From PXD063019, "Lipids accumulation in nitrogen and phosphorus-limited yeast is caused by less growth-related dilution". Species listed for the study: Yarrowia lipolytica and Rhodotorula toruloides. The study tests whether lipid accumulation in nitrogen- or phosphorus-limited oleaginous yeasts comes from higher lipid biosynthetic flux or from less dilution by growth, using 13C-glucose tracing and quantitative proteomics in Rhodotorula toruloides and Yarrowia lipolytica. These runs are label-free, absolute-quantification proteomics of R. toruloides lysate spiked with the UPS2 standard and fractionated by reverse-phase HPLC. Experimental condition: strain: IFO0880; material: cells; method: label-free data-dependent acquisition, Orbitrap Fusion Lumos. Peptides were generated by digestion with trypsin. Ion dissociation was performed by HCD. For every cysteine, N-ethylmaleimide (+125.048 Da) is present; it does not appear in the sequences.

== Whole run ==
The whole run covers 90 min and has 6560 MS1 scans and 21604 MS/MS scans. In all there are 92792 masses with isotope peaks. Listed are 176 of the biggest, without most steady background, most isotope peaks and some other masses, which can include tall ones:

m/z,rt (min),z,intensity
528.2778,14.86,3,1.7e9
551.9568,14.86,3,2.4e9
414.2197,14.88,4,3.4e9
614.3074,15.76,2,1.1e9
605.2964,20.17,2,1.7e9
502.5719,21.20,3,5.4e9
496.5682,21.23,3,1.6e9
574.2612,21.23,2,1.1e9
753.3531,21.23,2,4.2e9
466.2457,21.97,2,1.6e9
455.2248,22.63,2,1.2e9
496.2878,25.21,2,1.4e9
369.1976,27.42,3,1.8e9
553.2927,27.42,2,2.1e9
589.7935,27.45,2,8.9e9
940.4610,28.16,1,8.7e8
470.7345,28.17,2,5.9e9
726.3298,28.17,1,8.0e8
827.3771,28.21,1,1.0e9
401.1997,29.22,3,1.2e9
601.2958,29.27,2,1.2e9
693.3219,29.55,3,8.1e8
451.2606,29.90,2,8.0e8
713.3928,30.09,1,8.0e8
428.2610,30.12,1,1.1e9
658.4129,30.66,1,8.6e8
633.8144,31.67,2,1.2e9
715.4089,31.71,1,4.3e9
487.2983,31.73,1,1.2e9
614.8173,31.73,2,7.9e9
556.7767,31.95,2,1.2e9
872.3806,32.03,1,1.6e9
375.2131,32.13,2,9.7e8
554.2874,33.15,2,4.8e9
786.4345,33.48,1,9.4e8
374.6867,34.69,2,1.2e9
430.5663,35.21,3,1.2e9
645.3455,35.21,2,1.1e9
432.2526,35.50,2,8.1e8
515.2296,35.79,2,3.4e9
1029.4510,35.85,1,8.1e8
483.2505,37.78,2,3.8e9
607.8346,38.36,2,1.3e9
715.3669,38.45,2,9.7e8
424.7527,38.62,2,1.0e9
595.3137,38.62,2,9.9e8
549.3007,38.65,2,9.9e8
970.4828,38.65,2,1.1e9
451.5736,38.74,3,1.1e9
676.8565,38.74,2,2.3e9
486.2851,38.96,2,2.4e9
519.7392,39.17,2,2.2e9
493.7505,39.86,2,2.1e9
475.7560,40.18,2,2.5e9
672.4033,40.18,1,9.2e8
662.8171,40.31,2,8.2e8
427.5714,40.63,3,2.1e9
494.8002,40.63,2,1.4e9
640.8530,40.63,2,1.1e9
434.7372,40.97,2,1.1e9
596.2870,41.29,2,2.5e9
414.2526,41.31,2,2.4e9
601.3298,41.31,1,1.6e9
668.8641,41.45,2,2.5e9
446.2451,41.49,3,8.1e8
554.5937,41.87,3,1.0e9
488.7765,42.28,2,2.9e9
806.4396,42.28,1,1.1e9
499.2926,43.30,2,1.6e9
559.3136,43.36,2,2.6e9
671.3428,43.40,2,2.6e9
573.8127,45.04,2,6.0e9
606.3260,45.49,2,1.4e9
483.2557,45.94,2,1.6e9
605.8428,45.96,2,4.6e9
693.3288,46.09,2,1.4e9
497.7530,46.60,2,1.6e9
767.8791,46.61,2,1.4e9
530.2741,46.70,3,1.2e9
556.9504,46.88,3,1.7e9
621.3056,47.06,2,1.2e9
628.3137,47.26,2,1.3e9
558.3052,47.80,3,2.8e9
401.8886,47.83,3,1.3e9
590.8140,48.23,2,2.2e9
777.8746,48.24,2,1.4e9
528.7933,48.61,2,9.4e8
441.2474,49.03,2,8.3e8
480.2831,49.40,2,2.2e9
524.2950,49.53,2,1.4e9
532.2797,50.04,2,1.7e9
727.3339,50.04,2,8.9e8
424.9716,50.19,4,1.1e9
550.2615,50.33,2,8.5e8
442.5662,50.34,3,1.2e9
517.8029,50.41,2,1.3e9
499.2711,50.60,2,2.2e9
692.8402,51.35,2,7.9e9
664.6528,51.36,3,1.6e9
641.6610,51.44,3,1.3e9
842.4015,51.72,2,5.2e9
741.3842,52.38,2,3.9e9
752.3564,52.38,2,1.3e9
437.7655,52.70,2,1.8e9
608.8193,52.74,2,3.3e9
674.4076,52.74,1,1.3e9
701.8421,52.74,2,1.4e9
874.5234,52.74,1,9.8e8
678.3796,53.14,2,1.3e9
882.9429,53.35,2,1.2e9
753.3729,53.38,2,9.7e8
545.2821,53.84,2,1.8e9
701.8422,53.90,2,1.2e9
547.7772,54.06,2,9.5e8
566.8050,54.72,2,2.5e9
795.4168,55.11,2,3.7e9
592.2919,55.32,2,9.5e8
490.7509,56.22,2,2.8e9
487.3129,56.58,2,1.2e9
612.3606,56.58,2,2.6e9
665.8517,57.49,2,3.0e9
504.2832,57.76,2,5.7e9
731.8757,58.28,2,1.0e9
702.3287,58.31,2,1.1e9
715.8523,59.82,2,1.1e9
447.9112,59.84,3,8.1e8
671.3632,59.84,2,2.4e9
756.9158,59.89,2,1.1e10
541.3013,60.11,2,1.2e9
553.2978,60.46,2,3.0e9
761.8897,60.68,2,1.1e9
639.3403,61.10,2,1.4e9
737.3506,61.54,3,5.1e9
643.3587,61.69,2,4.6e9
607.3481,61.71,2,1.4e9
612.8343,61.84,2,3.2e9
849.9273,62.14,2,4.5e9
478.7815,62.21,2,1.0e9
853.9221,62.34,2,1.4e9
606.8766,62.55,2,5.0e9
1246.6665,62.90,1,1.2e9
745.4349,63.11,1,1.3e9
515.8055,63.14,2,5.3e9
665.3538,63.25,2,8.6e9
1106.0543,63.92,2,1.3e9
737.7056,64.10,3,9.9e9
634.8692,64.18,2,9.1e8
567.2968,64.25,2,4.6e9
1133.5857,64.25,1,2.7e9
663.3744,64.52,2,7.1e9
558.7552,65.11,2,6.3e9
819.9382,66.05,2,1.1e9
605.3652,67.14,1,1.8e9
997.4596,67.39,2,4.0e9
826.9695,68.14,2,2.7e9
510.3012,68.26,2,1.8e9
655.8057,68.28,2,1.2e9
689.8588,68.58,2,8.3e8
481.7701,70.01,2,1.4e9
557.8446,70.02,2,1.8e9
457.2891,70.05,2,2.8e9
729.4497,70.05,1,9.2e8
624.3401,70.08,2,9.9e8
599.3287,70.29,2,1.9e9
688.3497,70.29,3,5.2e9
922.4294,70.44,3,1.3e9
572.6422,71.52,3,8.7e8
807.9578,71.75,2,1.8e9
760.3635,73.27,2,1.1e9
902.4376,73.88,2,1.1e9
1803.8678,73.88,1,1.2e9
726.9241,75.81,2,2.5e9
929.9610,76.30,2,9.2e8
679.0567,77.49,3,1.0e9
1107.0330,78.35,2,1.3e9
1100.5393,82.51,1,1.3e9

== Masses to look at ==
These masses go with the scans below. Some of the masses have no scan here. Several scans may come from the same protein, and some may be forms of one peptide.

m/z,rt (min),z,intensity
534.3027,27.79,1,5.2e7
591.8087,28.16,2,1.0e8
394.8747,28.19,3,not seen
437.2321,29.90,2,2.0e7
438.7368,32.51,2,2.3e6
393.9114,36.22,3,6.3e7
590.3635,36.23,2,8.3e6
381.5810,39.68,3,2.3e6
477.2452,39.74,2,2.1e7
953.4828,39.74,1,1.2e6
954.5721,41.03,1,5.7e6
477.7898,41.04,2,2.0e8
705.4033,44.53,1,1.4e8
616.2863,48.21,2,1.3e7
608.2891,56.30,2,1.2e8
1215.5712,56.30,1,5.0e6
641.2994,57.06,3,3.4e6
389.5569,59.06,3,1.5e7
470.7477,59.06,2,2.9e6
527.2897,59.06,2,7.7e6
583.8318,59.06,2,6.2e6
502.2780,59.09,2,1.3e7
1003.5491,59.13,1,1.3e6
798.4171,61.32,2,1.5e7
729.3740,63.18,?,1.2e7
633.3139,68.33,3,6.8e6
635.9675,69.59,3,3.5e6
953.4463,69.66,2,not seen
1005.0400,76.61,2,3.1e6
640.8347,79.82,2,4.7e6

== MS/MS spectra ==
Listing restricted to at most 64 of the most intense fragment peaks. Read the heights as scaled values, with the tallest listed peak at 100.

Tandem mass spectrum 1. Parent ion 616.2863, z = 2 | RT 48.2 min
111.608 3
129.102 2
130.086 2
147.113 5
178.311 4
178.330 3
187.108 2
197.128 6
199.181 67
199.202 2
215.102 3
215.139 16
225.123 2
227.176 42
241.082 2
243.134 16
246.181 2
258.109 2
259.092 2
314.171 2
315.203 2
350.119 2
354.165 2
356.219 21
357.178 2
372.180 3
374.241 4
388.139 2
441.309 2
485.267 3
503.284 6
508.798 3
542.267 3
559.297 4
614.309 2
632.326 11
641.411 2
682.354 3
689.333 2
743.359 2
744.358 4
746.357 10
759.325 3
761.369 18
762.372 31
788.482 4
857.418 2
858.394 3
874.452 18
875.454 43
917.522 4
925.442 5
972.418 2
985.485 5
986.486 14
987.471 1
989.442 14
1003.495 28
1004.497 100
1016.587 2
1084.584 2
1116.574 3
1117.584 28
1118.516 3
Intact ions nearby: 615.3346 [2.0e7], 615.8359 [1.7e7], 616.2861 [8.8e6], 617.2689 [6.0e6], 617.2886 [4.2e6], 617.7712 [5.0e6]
Peak identities:
129.10: y1-H2O
130.09: y1-NH3
147.11: y1
215.14: a2
225.12: b2-H2O
243.13: b2
357.18: b3
542.27: y4
682.35: y6-CH4SO
689.33: y5
746.36: y6
925.44: y8-CH4SO
972.42: y8-NH3
989.44: y8
Interpretation: LENEGFFM[+15.9949]TK (confidence 0.90)
Source protein: guanosine-diphosphatase (FGENESH: predicted gene_11.102, A0A0K3CMQ3)

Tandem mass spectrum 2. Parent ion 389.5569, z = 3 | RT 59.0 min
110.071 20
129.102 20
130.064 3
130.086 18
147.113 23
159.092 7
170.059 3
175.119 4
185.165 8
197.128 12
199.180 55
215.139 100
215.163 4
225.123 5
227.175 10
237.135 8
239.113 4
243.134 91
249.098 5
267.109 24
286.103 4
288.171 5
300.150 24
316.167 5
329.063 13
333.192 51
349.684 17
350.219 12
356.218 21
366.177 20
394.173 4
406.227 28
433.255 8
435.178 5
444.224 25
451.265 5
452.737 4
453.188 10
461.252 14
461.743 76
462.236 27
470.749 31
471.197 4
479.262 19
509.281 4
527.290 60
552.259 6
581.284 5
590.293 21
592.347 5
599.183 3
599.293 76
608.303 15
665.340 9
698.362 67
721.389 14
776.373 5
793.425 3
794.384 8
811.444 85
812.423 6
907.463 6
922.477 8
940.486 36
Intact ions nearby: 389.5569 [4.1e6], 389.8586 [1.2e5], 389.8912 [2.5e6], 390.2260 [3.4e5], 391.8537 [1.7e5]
Peak identities:
110.07: H immonium
129.10: y1-H2O
130.09: y1-NH3
147.11: y1
159.09: W immonium
199.18: a2
215.14: int. LE-CO
225.12: int. LE-H2O
227.18: b2
237.14: int. VH
239.11: int. HE-CO
243.13: int. LE
249.10: int. HE-H2O
267.11: int. HE
300.15: y4(2+)
316.17: y2-NH3
333.19: y2
349.68: y5(2+)
350.22: int. LVH
356.22: b3
366.18: int. VHE
406.23: y6(2+)
435.18: int. HEW-H2O
444.22: y3-H2O
453.19: int. HEW
461.74: y7-H2O(2+)
462.24: y3
470.75: y7(2+)
479.26: int. ELVH
527.29: y8(2+)
552.26: int. VHEW
581.28: y4-H2O
599.29: y4
698.36: y5
811.44: y6
922.48: y7-H2O
940.49: y7
Interpretation: ILELVHEWK (confidence 0.99)
Source protein: BY PROTMAP: gi|342319153|gb|EGU11103.1| VHS domain-containing protein [Rhodotorula glutinis ATCC 204091] (FGENESH: predicted gene_10.309, A0A0K3CQX8)

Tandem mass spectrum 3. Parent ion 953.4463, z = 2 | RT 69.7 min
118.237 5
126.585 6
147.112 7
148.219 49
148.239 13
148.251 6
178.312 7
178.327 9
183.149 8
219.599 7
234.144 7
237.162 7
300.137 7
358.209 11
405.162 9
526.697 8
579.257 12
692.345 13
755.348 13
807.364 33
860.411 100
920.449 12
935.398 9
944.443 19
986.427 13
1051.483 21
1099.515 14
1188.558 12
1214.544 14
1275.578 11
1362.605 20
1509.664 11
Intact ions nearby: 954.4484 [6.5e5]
Peak identities:
147.11: y1
234.14: y2
358.21: int. PLF
579.26: y5
692.35: y6
755.35: y13(2+)
807.36: y7
860.41: y15(2+)
920.45: y8
944.44: precursor-H2O(2+)
986.43: b9
1051.48: y9
1099.52: b10
1188.56: y10
1214.54: b11
1275.58: y11
1362.61: y12
1509.66: y13
Interpretation: GEPLFSSHMLDLSEESK (confidence 0.99)
Source protein: fructose-bisphosphate aldolase (FGENESH: predicted gene_7.294, A0A0K3CGG0)

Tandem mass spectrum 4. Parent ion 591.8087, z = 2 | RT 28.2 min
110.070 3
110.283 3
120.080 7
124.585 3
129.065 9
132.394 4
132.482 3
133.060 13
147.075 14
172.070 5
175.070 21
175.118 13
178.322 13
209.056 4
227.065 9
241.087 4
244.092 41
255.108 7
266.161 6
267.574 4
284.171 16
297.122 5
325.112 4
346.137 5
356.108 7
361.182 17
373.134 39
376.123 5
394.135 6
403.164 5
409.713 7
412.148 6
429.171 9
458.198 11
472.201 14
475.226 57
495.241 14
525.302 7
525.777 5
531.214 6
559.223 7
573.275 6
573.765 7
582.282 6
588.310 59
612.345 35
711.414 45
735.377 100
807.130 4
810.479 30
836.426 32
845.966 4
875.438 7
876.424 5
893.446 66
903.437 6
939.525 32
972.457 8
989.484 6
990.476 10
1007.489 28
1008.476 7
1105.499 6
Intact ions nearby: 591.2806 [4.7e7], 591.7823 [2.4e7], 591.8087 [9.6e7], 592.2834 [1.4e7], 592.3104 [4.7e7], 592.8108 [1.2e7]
Peak identities:
110.07: H immonium
227.07: b2-NH3
244.09: b2
266.16: y2-H2O
284.17: y2
356.11: b3-NH3
373.13: b3
472.20: b4
525.78: y9-NH3(2+)
612.35: y5
711.41: y6
810.48: y7
939.53: y8
Interpretation: DQEVVSLQHK (confidence 0.99)
Source protein: Tropomyosin (AAT19DRAFT_8733, A0A2T0AI24)
Looks chimeric with: SSNGTFINGER (2+, m/z 591.28): b2 175.07, y1 175.12, b4 346.14, y3 361.18, y4 475.23, y5 588.31, y6 735.38, y7 836.43, y8 893.45, y9 1007.49

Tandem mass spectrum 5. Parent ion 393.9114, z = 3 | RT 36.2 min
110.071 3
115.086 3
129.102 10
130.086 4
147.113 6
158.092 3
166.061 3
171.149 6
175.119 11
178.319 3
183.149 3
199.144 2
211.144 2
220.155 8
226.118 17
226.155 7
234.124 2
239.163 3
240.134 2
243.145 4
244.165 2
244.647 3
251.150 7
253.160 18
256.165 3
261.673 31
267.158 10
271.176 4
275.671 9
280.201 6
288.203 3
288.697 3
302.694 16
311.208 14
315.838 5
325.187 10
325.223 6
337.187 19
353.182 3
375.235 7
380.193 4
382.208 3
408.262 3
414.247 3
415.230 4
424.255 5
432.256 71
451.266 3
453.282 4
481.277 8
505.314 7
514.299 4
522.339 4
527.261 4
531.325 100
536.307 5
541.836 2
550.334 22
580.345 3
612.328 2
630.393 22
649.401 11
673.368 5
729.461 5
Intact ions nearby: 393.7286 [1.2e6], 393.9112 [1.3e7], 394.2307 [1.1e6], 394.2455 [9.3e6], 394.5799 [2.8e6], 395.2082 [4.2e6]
Peak identities:
158.09: y1-NH3
171.15: int. VV-CO
175.12: y1
199.14: int. VV
226.12: int. PQ
226.16: b2
256.17: int. VVG
267.16: b5-NH3(2+)
271.18: y2-NH3
275.67: b5(2+)
288.20: y2
325.19: int. PQV
375.24: y3
414.25: y4-H2O
415.23: y4-NH3
424.26: int. PQVV
432.26: y4
451.27: b4
453.28: int. KPQV
514.30: y5-NH3
522.34: a5
531.33: y5
541.84: y10(2+)
550.33: b5
580.35: int. PQVVVG
630.39: y6
649.40: b6
729.46: y7
Interpretation: PKPQVVVGSLR (confidence 0.99)
Source protein: a variant or close relative of fructose-bisphosphate aldolase (FGENESH: predicted gene_7.294, A0A0K3CGG0)

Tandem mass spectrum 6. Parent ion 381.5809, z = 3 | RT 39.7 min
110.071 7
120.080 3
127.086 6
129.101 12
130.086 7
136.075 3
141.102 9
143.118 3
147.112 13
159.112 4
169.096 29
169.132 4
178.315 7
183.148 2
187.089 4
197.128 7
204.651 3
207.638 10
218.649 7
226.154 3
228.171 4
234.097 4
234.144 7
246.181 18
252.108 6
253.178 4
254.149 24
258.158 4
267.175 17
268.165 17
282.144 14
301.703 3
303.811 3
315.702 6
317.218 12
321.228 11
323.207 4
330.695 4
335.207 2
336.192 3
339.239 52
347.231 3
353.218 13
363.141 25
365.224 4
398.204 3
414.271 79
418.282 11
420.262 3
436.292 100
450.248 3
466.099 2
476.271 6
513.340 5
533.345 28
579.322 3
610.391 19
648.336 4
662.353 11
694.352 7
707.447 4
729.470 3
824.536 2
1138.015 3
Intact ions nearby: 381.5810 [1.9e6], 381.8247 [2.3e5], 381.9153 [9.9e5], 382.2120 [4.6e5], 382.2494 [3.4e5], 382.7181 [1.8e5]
Peak identities:
129.10: y1-H2O
130.09: y1-NH3
141.10: int. PA-CO
147.11: y1
159.11: y3(2+)
169.10: int. PA
169.13: int. PV-CO
197.13: int. PV
207.64: y4(2+)
218.65: b4(2+)
226.15: b2
228.17: y2-H2O
246.18: y2
267.18: b5(2+)
268.17: int. VPA
315.70: b6(2+)
317.22: y3
321.23: b3-H2O
339.24: b3
414.27: y4
418.28: b4-H2O
436.29: b4
513.34: y5
533.35: b5
610.39: y6
707.45: y7
729.47: b7
Interpretation: KPLPPPVPAVK (confidence 0.99)
Source protein: a variant or close relative of fructose-bisphosphate aldolase (FGENESH: predicted gene_7.294, A0A0K3CGG0)

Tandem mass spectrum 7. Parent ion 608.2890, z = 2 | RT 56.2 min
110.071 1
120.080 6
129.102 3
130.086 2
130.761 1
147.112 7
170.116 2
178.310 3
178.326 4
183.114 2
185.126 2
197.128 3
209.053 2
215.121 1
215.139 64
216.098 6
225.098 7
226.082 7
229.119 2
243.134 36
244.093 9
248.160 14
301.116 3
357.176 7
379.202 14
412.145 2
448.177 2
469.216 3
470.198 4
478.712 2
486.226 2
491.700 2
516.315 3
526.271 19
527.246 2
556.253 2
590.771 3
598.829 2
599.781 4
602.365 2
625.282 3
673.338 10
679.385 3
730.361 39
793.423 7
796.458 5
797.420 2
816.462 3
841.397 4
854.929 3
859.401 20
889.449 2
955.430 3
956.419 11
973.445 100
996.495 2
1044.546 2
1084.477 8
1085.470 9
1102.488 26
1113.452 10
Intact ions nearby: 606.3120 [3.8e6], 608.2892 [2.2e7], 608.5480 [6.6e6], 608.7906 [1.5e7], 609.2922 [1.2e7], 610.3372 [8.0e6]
Relative to scan 1, the neutral mass is about 15.99 Da lighter. Recurring here: scan 1's b2, b3 and y1. Shifted by that mass: scan 1's y4 to 526.27, y5 to 673.34, y6 to 730.36, y8 to 973.45.
Peak identities:
120.08: F immonium
129.10: y1-H2O
130.09: y1-NH3
147.11: y1
215.14: a2
216.10: int. EN-CO
226.08: int. EN-H2O
243.13: b2
244.09: int. EN
248.16: y2
301.12: int. NEG
357.18: b3
379.20: y3
478.71: y8-NH3(2+)
526.27: y4
599.78: precursor-NH3(2+)
673.34: y5
730.36: y6
841.40: y7-H2O
859.40: y7
955.43: y8-H2O
956.42: y8-NH3
973.45: y8
1084.48: y9-H2O
1085.47: y9-NH3
1102.49: y9
Interpretation: LENEGFFMTK (confidence 0.99)
Source protein: guanosine-diphosphatase (FGENESH: predicted gene_11.102, A0A0K3CMQ3)

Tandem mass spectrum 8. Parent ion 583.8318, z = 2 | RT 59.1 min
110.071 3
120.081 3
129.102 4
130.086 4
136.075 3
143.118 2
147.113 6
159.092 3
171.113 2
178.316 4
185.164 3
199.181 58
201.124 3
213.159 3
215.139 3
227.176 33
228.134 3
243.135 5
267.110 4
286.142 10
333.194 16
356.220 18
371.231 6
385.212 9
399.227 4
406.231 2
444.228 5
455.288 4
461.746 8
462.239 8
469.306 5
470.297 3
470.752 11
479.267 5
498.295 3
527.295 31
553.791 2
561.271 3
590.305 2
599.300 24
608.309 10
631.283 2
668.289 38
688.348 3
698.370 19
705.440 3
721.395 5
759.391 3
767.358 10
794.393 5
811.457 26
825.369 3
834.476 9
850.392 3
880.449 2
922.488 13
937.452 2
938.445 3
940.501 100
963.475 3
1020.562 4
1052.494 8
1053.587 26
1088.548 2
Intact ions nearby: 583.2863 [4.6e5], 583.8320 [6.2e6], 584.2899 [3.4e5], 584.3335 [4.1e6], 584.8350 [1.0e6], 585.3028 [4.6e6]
The same neutral mass as scan 2, at another charge and at about the same time. Shared peaks include that scan's y3, y4, y5, y6, y6(2+), y7, y7(2+) and y8(2+).
Peak identities:
110.07: H immonium
129.10: y1-H2O
130.09: y1-NH3
147.11: y1
159.09: W immonium
199.18: a2
215.14: int. LE-CO
227.18: b2
243.14: int. LE
267.11: int. HE
333.19: y2
356.22: b3
406.23: y6(2+)
444.23: y3-H2O
455.29: int. LELV
461.75: y7-H2O(2+)
462.24: y3
469.31: b4
470.75: y7(2+)
479.27: int. ELVH
527.30: y8(2+)
599.30: y4
698.37: y5
705.44: b6
811.46: y6
834.48: b7
922.49: y7-H2O
940.50: y7
1020.56: b8
1053.59: y8
Interpretation: ILELVHEWK (confidence 0.99)
Source protein: BY PROTMAP: gi|342319153|gb|EGU11103.1| VHS domain-containing protein [Rhodotorula glutinis ATCC 204091] (FGENESH: predicted gene_10.309, A0A0K3CQX8)

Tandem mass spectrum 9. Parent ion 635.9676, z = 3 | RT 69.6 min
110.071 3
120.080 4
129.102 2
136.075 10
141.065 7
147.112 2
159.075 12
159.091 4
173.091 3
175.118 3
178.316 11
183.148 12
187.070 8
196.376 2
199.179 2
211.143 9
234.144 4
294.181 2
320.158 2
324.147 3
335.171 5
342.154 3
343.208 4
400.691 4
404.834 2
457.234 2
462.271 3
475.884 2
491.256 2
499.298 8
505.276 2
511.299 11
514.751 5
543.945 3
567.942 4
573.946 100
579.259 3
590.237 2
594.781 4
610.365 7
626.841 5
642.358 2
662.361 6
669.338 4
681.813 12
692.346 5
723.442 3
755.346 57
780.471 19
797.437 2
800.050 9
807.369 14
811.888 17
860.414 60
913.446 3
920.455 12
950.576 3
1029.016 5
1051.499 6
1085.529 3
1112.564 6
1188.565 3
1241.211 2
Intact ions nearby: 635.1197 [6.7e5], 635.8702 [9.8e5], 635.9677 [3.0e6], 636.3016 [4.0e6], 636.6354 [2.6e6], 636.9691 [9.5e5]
Same neutral mass as scan 3, at another charge and at about the same time. Shared peaks include that scan's y5, y6, y7, y8, y9, y10, y13(2+) and y15(2+).
Peak identities:
110.07: H immonium
120.08: F immonium
129.10: y1-H2O
147.11: y1
159.08: a2
173.09: y3-H2O(2+)
183.15: int. PL-CO
187.07: b2
211.14: int. PL
234.14: y2
573.95: y15(3+)
579.26: y5
594.78: y10(2+)
669.34: int. PLFSSH
681.81: y12(2+)
692.35: y6
755.35: y13(2+)
807.37: y7
811.89: y14(2+)
860.41: y15(2+)
920.46: y8
1051.50: y9
1188.57: y10
Interpretation: GEPLFSSHMLDLSEESK (confidence 0.99)
Source protein: fructose-bisphosphate aldolase (FGENESH: predicted gene_7.294, A0A0K3CGG0)
Looks chimeric with: TAFGIGIVPPAAR (2+, m/z 635.37): y1 175.12, b3 320.16, y5 511.30, y6 610.37, y8 780.47, y10 950.58

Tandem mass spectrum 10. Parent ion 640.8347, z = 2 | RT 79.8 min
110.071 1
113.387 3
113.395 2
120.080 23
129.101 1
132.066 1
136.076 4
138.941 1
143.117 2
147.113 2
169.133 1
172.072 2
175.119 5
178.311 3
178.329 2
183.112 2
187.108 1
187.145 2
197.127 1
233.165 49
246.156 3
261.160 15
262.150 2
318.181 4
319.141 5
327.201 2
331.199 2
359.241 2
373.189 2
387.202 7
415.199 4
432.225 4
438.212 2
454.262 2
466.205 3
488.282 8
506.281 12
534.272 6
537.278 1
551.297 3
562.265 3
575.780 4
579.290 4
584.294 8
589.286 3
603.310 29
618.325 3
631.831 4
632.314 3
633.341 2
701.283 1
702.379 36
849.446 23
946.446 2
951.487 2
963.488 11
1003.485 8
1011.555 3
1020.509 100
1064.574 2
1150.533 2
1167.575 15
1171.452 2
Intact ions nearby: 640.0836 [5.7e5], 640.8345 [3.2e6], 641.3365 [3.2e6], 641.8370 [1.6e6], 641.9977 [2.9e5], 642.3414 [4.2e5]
Peak identities:
120.08: F immonium
172.07: int. GN
175.12: y1
233.17: a2
246.16: y2
261.16: b2
318.18: b3
319.14: int. FGN
359.24: y3
415.20: b4-NH3
432.23: b4
466.21: int. FGNF
488.28: y4
551.30: a5
562.27: b5-NH3
575.78: y10-NH3(2+)
579.29: b5
584.29: y10(2+)
603.31: y5
631.83: precursor-H2O(2+)
702.38: y6
849.45: y7
963.49: y8
1003.49: y9-NH3
1020.51: y9
1167.58: y10
Interpretation: LFGNFVDELAR (confidence 0.99)
Source protein: fructose-bisphosphate aldolase (FGENESH: predicted gene_7.294, A0A0K3CGG0)

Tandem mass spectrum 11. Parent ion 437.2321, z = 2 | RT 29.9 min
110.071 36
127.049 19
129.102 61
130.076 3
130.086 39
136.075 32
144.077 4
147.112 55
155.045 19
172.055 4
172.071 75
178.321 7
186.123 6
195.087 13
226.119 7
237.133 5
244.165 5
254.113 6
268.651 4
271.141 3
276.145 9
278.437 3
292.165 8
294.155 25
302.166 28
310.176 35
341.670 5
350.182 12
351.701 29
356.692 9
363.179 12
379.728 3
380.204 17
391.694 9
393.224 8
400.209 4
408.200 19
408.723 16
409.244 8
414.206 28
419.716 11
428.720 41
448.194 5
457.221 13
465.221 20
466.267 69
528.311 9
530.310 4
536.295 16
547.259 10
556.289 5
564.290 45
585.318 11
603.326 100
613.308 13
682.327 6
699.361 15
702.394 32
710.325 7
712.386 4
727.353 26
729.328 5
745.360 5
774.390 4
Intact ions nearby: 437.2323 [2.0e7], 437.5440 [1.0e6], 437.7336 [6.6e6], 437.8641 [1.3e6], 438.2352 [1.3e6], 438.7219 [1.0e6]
Peak identities:
110.07: H immonium
129.10: y1-H2O
130.09: y1-NH3
136.08: Y immonium
144.08: a2
147.11: y1
155.05: b2-NH3
172.07: b2
195.09: int. HG
237.13: int. VH
254.11: b3-NH3
271.14: b3
292.17: y2-H2O
294.16: int. VHG
302.17: y5(2+)
310.18: y2
351.70: y6(2+)
380.20: a4
393.22: int. VHGV
400.21: y7-NH3(2+)
408.20: b4
408.72: y7(2+)
409.24: y3
428.72: precursor-NH3(2+)
448.19: b5-NH3
457.22: int. HGVY
465.22: b5
466.27: y4
536.30: a6
547.26: b6-NH3
564.29: b6
603.33: y5
699.36: a7
702.39: y6
710.33: b7-NH3
727.35: b7
Interpretation: GNVHGVYK (confidence 0.99)
Source protein: fructose-bisphosphate aldolase (FGENESH: predicted gene_7.294, A0A0K3CGG0)

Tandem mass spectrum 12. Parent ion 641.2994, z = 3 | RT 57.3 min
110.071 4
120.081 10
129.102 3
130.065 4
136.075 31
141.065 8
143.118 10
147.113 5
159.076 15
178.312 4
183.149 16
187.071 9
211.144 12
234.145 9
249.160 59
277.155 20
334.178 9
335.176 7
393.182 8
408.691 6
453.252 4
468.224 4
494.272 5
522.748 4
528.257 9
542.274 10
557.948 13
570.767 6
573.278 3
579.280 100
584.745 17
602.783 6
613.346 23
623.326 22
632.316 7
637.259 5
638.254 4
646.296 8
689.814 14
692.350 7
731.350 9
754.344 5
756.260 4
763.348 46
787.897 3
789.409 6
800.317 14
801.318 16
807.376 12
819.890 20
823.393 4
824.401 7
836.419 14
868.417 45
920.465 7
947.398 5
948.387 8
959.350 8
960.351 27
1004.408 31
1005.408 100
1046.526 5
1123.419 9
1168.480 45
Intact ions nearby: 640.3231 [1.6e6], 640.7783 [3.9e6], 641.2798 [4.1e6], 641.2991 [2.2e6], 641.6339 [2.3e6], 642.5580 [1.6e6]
Against scan 9, this peptide measures about 16.00 Da heavier. The peaks in common include that scan's b2, y1, y2, y6, y7 and y8. Moved by the same mass, divided by the ion's charge: scan 9's y10(2+) to 602.78, y12(2+) to 689.81, y13(2+) to 763.35, y14(2+) to 819.89, y15(2+) to 868.42.
Peak identities:
110.07: H immonium
120.08: F immonium
129.10: y1-H2O
147.11: y1
159.08: a2
187.07: b2
234.15: y2
579.28: y15(3+)
602.78: y10(2+)
646.30: y11(2+)
689.81: y12(2+)
692.35: y6
731.35: y13-CH4SO(2+)
754.34: y13-H2O(2+)
763.35: y13(2+)
807.38: y7
819.89: y14(2+)
836.42: y15-CH4SO(2+)
868.42: y15(2+)
920.47: y8
Interpretation: GEPLFSSHM[+15.9949]LDLSEESK (confidence 0.99)
Source protein: fructose-bisphosphate aldolase (FGENESH: predicted gene_7.294, A0A0K3CGG0)

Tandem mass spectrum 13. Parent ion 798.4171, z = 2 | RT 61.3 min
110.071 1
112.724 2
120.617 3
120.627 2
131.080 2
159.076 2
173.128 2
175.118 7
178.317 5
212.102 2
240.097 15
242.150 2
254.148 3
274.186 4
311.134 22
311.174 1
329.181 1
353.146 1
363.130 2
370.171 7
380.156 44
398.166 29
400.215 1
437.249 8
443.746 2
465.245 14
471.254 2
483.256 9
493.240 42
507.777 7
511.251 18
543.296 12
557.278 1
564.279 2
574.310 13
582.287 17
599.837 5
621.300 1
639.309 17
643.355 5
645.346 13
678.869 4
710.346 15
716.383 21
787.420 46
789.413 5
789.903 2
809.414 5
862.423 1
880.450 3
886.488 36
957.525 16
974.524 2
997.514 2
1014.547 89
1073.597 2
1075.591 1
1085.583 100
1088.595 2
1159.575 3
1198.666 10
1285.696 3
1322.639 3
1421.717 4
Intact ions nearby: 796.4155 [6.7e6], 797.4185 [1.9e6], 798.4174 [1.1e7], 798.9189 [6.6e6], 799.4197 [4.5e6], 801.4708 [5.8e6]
Peak identities:
110.07: H immonium
131.08: int. AS-CO
159.08: int. AS
175.12: y1
212.10: a2
240.10: b2
242.15: int. IAG
274.19: y2
311.13: b3
329.18: int. SIAG
370.17: a4
380.16: b4-H2O
398.17: b4
400.22: int. QASI
437.25: y3
443.75: y8(2+)
483.26: a5
493.24: b5-H2O
507.78: y10(2+)
511.25: b5
543.30: y11(2+)
557.28: y4-NH3
564.28: b6-H2O
574.31: y4
582.29: b6
599.84: y12(2+)
621.30: b7-H2O
639.31: b7
643.36: y13(2+)
645.35: y5
678.87: y14(2+)
710.35: b8
716.38: y6
787.42: y7
789.41: precursor-H2O(2+)
789.90: precursor-NH3(2+)
809.41: b9
880.45: b10
886.49: y8
957.53: y9
997.51: y10-NH3
1014.55: y10
1085.58: y11
1159.58: b13
1198.67: y12
1285.70: y13
1322.64: b14
1421.72: b15
Interpretation: [-17.0265]-QQASIAGAVAAAHYVR (confidence 0.99)
Source protein: fructose-bisphosphate aldolase (FGENESH: predicted gene_7.294, A0A0K3CGG0)

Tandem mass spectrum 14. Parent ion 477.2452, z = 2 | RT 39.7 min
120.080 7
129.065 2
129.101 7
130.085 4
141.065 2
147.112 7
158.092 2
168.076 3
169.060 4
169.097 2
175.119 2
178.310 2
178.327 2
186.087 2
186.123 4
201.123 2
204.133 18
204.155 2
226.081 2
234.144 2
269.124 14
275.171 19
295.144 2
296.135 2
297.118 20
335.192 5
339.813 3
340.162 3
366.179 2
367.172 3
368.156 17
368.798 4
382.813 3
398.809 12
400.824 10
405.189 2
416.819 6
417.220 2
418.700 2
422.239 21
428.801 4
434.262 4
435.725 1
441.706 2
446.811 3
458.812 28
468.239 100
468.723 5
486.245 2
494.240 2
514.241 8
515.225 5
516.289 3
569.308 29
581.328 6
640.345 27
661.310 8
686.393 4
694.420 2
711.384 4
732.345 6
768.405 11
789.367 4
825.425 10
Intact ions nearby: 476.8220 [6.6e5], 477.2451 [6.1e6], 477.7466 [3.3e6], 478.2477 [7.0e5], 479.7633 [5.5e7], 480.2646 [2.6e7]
Peak identities:
120.08: F immonium
129.07: int. GA
129.10: y1-H2O
130.09: y1-NH3
147.11: y1
158.09: a2
168.08: b2-H2O
169.06: b2-NH3
186.09: b2
186.12: y2-H2O
204.13: y2
226.08: b3-NH3
275.17: y3
295.14: int. FF
296.14: b4-H2O
297.12: b4-NH3
366.18: int. AFF
367.17: b5-H2O
368.16: b5-NH3
422.24: y4
468.24: precursor-H2O(2+)
514.24: b6-H2O
515.23: b6-NH3
569.31: y5
640.35: y6
661.31: b7-H2O
711.38: y7
732.35: b8-H2O
768.41: y8
789.37: b9-H2O
825.43: y9
Interpretation: QGGAAFFAGK (confidence 0.99)
Source protein: fructose-bisphosphate aldolase (FGENESH: predicted gene_7.294, A0A0K3CGG0)

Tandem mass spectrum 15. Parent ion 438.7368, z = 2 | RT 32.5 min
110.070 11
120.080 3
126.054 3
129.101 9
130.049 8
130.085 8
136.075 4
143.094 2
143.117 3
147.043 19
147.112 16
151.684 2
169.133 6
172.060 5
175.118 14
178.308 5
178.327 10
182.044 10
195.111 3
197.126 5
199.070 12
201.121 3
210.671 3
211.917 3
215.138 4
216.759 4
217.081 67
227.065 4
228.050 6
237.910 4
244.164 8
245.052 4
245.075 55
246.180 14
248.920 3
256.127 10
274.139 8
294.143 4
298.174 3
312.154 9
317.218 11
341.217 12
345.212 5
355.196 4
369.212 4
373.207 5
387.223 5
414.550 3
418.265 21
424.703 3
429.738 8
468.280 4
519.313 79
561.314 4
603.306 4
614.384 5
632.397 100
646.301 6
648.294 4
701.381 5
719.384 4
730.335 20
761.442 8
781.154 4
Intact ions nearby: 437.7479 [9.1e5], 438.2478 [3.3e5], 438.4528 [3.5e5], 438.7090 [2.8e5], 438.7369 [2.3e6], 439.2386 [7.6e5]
Peak identities:
129.10: y1-H2O
130.09: y1-NH3
147.11: y1
197.13: int. IT-H2O
201.12: y4-NH3(2+)
215.14: int. IT
217.08: a2
227.07: b2-H2O
245.08: b2
246.18: y2
256.13: int. TTA-H2O
274.14: int. TTA
317.22: y3
373.21: int. TTAV
387.22: int. ITTA
418.27: y4
519.31: y5
614.38: y6-H2O
632.40: y6
761.44: y7
Interpretation: DEITTAVK (confidence 0.99)
Source protein: fructose-bisphosphate aldolase (FGENESH: predicted gene_7.294, A0A0K3CGG0)

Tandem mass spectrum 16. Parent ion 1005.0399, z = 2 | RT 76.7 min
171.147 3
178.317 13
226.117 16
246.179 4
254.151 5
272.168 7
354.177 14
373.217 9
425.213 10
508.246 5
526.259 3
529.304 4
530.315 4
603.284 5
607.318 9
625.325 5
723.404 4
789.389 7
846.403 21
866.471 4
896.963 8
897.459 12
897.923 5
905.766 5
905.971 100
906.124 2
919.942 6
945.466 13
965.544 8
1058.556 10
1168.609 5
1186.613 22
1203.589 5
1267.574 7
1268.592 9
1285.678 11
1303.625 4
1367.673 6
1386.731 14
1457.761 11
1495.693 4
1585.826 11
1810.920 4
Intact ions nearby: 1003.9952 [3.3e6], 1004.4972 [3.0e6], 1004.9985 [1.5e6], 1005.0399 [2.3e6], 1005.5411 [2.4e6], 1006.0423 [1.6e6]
Peak identities:
171.15: a2
226.12: int. PQ
246.18: y2
354.18: int. PQQ
425.21: int. PQQA
526.26: int. PQQAT
603.28: y4
789.39: y6
846.40: y7
896.96: y16-H2O(2+)
897.46: y16-NH3(2+)
905.97: y16(2+)
945.47: y8
1058.56: y9
1168.61: y10-H2O
1186.61: y10
1285.68: y11
1386.73: y12
1457.76: y13
1585.83: y14
1810.92: y16
Interpretation: VVPQQATVQLVGSVCEVK (confidence 0.99)
Source protein: HECT-like Ubiquitin-conjugating enzyme (E2)-binding-domain containing protein (AAT19DRAFT_11460, A0A2S9ZWU9)

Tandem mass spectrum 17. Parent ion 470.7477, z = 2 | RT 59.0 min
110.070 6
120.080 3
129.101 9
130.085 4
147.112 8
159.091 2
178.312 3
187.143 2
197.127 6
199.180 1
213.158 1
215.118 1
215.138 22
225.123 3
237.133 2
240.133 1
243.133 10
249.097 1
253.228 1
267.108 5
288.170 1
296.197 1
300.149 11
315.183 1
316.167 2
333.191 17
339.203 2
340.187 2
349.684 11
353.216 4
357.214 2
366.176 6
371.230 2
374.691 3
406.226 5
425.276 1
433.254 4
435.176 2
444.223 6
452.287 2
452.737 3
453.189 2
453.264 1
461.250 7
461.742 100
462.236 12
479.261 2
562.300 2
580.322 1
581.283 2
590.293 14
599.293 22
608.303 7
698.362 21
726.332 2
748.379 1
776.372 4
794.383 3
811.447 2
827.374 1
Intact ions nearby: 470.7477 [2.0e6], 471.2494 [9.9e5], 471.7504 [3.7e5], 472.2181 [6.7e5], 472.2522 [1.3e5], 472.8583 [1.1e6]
Relative to scan 2, this peptide measures about 226.17 Da lighter. The two peak together, so the shorter may have broken off the longer in the ion source. The peaks in common include scan 2's y2, y3, y4, y4(2+), y5, y5(2+), y6 and y6(2+).
Peak identities:
110.07: H immonium
129.10: y1-H2O
130.09: y1-NH3
147.11: y1
159.09: W immonium
213.16: int. LV
215.14: a2
225.12: b2-H2O
237.13: int. VH
240.13: b4(2+)
243.13: b2
249.10: int. HE-H2O
267.11: int. HE
300.15: y4(2+)
315.18: y2-H2O
316.17: y2-NH3
333.19: y2
349.68: y5(2+)
366.18: int. VHE
406.23: y6(2+)
435.18: int. HEW-H2O
444.22: y3-H2O
453.19: int. HEW
461.25: b4-H2O
461.74: precursor-H2O(2+)
462.24: y3
479.26: b4
581.28: y4-H2O
590.29: b5-H2O
599.29: y4
608.30: b5
698.36: y5
776.37: b6-H2O
794.38: b6
811.45: y6
Interpretation: ELVHEWK (confidence 0.99)
Source protein: BY PROTMAP: gi|342319153|gb|EGU11103.1| VHS domain-containing protein [Rhodotorula glutinis ATCC 204091] (FGENESH: predicted gene_10.309, A0A0K3CQX8)

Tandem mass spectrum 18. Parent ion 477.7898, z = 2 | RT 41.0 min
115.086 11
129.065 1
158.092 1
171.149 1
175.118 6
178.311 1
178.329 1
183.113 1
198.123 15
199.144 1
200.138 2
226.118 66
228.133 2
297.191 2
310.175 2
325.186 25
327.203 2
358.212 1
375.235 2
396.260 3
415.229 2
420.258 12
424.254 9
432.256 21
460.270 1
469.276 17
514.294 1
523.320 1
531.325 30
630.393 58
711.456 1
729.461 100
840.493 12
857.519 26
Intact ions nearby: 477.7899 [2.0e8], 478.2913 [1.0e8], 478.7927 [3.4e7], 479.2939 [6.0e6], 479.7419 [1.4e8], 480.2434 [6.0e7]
Against scan 5, the neutral mass is about 225.15 Da lighter. Recurring here: that scan's y1, y3, y4, y5, y6 and y7. Shifted by that mass: scan 5's b4 to 226.12 (b2 here), b5 to 325.19 (b3 here), b6 to 424.25 (b4 here).
Peak identities:
158.09: y1-NH3
171.15: int. VV-CO
175.12: y1
198.12: a2
199.14: int. VV
200.14: int. QV-CO
226.12: b2
228.13: int. QV
297.19: a3
325.19: b3
327.20: int. QVV
358.21: y3-NH3
375.24: y3
396.26: a4
415.23: y4-NH3
420.26: y8-H2O(2+)
424.25: b4
432.26: y4
469.28: precursor-NH3(2+)
514.29: y5-NH3
523.32: b5
531.33: y5
630.39: y6
711.46: y7-H2O
729.46: y7
840.49: y8-NH3
857.52: y8
Interpretation: PQVVVGSLR (confidence 0.99)
Source protein: fructose-bisphosphate aldolase (FGENESH: predicted gene_7.294, A0A0K3CGG0)

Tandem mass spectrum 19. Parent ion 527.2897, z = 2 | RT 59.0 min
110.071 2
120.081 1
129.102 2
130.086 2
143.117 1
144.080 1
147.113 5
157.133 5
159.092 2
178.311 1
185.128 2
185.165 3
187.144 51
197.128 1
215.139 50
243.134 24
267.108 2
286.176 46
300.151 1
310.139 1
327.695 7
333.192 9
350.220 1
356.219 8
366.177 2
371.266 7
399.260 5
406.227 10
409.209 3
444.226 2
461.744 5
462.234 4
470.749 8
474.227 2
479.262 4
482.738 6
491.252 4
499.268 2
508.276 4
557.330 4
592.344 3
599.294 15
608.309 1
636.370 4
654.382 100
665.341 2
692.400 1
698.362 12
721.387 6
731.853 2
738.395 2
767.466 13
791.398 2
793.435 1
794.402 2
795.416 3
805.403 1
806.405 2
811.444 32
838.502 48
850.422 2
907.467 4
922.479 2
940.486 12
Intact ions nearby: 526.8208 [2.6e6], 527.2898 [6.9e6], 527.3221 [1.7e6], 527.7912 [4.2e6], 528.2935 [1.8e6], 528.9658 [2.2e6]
Relative to scan 17, the neutral mass is about 113.08 Da heavier. The two peak together, so the shorter may have broken off the longer in the ion source. The peaks in common include that scan's y1, y2, y3, y4, y4(2+), y5, y6 and y6(2+). Moved by the same mass: that scan's b2 to 356.22 (b3 here), b4 to 592.34 (b5 here), b5 to 721.39 (b6 here), b6 to 907.47 (b7 here).
Peak identities:
110.07: H immonium
129.10: y1-H2O
130.09: y1-NH3
147.11: y1
159.09: W immonium
215.14: a2
243.13: b2
300.15: y4(2+)
333.19: y2
350.22: int. LVH
356.22: b3
366.18: int. VHE
406.23: y6(2+)
444.23: y3-H2O
461.74: y7-H2O(2+)
462.23: y3
470.75: y7(2+)
479.26: int. ELVH
592.34: b5
599.29: y4
698.36: y5
721.39: b6
793.44: y6-H2O
811.44: y6
907.47: b7
922.48: y7-H2O
940.49: y7
Interpretation: LELVHEWK (confidence 0.99)
Source protein: BY PROTMAP: gi|342319153|gb|EGU11103.1| VHS domain-containing protein [Rhodotorula glutinis ATCC 204091] (FGENESH: predicted gene_10.309, A0A0K3CQX8)

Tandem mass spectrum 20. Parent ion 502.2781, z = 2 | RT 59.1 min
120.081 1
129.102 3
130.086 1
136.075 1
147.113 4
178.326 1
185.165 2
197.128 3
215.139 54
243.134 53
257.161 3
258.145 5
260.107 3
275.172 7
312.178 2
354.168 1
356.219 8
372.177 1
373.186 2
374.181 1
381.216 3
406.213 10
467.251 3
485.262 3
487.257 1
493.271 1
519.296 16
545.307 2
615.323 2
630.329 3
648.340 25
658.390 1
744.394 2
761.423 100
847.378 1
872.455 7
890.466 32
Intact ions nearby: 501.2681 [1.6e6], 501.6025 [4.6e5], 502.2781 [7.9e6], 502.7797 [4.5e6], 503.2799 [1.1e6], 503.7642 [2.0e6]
Peak identities:
129.10: y1-H2O
130.09: y1-NH3
147.11: y1
215.14: a2
243.13: b2
257.16: y2-H2O
258.15: y2-NH3
260.11: int. MQ
275.17: y2
354.17: int. ELE-H2O
356.22: b3
372.18: int. ELE
381.22: y6(2+)
406.21: y3
467.25: b4-H2O
485.26: b4
487.26: int. LELM
493.27: precursor-H2O(2+)
519.30: y4
630.33: y5-H2O
648.34: y5
744.39: y6-NH3
761.42: y6
872.46: y7-H2O
890.47: y7
Interpretation: LELELMQK (confidence 0.99)
Source protein: Tropomyosin (AAT19DRAFT_8733, A0A2T0AI24)

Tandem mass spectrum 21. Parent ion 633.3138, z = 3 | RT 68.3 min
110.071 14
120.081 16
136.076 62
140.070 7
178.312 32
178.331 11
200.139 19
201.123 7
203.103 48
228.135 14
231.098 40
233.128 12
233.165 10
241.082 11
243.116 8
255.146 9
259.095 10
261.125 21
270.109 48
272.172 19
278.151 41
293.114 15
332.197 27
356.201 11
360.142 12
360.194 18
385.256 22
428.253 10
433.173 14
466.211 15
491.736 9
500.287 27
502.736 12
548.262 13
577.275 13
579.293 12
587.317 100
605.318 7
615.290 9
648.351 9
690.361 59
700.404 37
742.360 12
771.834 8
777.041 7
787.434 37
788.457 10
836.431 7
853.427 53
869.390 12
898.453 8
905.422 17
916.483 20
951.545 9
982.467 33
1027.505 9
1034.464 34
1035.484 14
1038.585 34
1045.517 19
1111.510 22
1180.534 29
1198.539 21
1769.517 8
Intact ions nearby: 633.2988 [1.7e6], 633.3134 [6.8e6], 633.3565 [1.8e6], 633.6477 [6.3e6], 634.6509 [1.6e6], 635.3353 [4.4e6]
Peak identities:
120.08: F immonium
136.08: Y immonium
201.12: int. SL
231.10: int. EE-CO
241.08: int. EE-H2O
255.15: y2-NH3
259.10: int. EE
272.17: y2
293.11: int. YE
385.26: y3
491.74: b8(2+)
500.29: y4
577.28: b5
587.32: y5
690.36: b6
700.40: y6
787.43: y7
853.43: b7
898.45: y8-H2O
916.48: y8
982.47: b8
1027.51: y9-H2O
1045.52: y9
1111.51: b9
1180.53: b10-H2O
1198.54: b10
Interpretation: FRADSLYEESLSDLPR (confidence 0.99)
Source protein: HECT-like Ubiquitin-conjugating enzyme (E2)-binding-domain containing protein (AAT19DRAFT_11460, A0A2S9ZWU9)

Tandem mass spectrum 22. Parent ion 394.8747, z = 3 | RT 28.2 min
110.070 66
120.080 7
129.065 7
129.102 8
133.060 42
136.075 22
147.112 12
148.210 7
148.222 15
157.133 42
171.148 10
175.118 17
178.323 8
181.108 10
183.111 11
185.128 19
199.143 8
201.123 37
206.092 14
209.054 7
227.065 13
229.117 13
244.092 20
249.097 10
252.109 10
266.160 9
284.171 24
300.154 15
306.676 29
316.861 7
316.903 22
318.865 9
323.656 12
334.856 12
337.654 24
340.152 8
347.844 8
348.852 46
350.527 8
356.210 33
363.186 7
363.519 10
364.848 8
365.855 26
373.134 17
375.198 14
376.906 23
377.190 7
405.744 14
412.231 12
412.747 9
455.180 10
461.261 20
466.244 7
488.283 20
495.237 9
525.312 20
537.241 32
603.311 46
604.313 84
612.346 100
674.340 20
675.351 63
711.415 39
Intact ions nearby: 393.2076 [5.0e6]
Same neutral mass as scan 4, in a different charge state and at about the same time. The peaks in common include that scan's b2, b3, y2, y5 and y6.
Peak identities:
110.07: H immonium
129.10: y1-H2O
147.11: y1
227.07: b2-NH3
244.09: b2
266.16: y2-H2O
284.17: y2
306.68: y5(2+)
356.21: y6(2+)
373.13: b3
405.74: y7(2+)
412.23: y3
455.18: b4-NH3
461.26: y8-H2O(2+)
525.31: y4
612.35: y5
711.42: y6
Interpretation: DQEVVSLQHK (confidence 0.99)
Source protein: Tropomyosin (AAT19DRAFT_8733, A0A2T0AI24)

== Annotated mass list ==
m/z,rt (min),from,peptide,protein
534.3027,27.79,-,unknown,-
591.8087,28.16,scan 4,DQEVVSLQHK,Tropomyosin (A0A2T0AI24)
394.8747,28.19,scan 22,DQEVVSLQHK,Tropomyosin (A0A2T0AI24)
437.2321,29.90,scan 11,GNVHGVYK,fructose-bisphosphate aldolase (A0A0K3CGG0)
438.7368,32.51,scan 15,DEITTAVK,fructose-bisphosphate aldolase (A0A0K3CGG0)
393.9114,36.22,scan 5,PKPQVVVGSLR,a variant or close relative of fructose-bisphosphate aldolase (A0A0K3CGG0)
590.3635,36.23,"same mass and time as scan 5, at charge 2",PKPQVVVGSLR,a variant or close relative of fructose-bisphosphate aldolase (A0A0K3CGG0)
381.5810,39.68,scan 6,KPLPPPVPAVK,a variant or close relative of fructose-bisphosphate aldolase (A0A0K3CGG0)
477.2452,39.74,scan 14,QGGAAFFAGK,fructose-bisphosphate aldolase (A0A0K3CGG0)
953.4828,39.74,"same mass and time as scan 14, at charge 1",QGGAAFFAGK,fructose-bisphosphate aldolase (A0A0K3CGG0)
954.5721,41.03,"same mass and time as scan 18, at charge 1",PQVVVGSLR,fructose-bisphosphate aldolase (A0A0K3CGG0)
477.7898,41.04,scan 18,PQVVVGSLR,fructose-bisphosphate aldolase (A0A0K3CGG0)
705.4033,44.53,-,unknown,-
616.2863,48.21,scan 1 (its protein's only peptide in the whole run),LENEGFFM[+15.9949]TK,guanosine-diphosphatase (A0A0K3CMQ3) (rests on one peptide)
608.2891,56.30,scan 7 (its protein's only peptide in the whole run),LENEGFFMTK,guanosine-diphosphatase (A0A0K3CMQ3) (rests on one peptide)
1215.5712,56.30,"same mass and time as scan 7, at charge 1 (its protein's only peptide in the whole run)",LENEGFFMTK,guanosine-diphosphatase (A0A0K3CMQ3) (rests on one peptide)
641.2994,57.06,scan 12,GEPLFSSHM[+15.9949]LDLSEESK,fructose-bisphosphate aldolase (A0A0K3CGG0)
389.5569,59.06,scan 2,ILELVHEWK,BY PROTMAP: gi|342319153|gb|EGU11103.1| VHS domain-containing protein [Rhodotorula glutinis ATCC 204091] (A0A0K3CQX8)
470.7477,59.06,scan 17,ELVHEWK,BY PROTMAP: gi|342319153|gb|EGU11103.1| VHS domain-containing protein [Rhodotorula glutinis ATCC 204091] (A0A0K3CQX8)
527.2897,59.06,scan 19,LELVHEWK,BY PROTMAP: gi|342319153|gb|EGU11103.1| VHS domain-containing protein [Rhodotorula glutinis ATCC 204091] (A0A0K3CQX8)
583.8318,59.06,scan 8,ILELVHEWK,BY PROTMAP: gi|342319153|gb|EGU11103.1| VHS domain-containing protein [Rhodotorula glutinis ATCC 204091] (A0A0K3CQX8)
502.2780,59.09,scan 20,LELELMQK,Tropomyosin (A0A2T0AI24)
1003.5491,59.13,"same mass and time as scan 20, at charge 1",LELELMQK,Tropomyosin (A0A2T0AI24)
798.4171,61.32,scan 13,[-17.0265]-QQASIAGAVAAAHYVR,fructose-bisphosphate aldolase (A0A0K3CGG0)
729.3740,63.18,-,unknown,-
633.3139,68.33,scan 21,FRADSLYEESLSDLPR,HECT-like Ubiquitin-conjugating enzyme (E2)-binding-domain containing protein (A0A2S9ZWU9)
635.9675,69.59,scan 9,GEPLFSSHMLDLSEESK,fructose-bisphosphate aldolase (A0A0K3CGG0)
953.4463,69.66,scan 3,GEPLFSSHMLDLSEESK,fructose-bisphosphate aldolase (A0A0K3CGG0)
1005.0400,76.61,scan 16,VVPQQATVQLVGSVCEVK,HECT-like Ubiquitin-conjugating enzyme (E2)-binding-domain containing protein (A0A2S9ZWU9)
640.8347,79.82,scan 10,LFGNFVDELAR,fructose-bisphosphate aldolase (A0A0K3CGG0)

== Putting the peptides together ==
- Scans 2, 8, 17 and 19: 3 peptides of BY PROTMAP: gi|342319153|gb|EGU11103.1| VHS domain-containing protein [Rhodotorula glutinis ATCC 204091] (FGENESH: predicted gene_10.309, A0A0K3CQX8). These scans cover residues 135-143 of its 539 residues.
- Scans 3, 5, 6, 9, 10, 11, 12, 13, 14, 15 and 18: 9 peptides of fructose-bisphosphate aldolase (FGENESH: predicted gene_7.294, A0A0K3CGG0) or of its close relatives.
- Scans 4, 20 and 22: 2 peptides of Tropomyosin (AAT19DRAFT_8733, A0A2T0AI24). These scans cover residues 32-49 of its 161 residues.
- Scans 16 and 21: 2 peptides of HECT-like Ubiquitin-conjugating enzyme (E2)-binding-domain containing protein (AAT19DRAFT_11460, A0A2S9ZWU9). These scans cover residues 380-395 and 773-790 of its 1144 residues.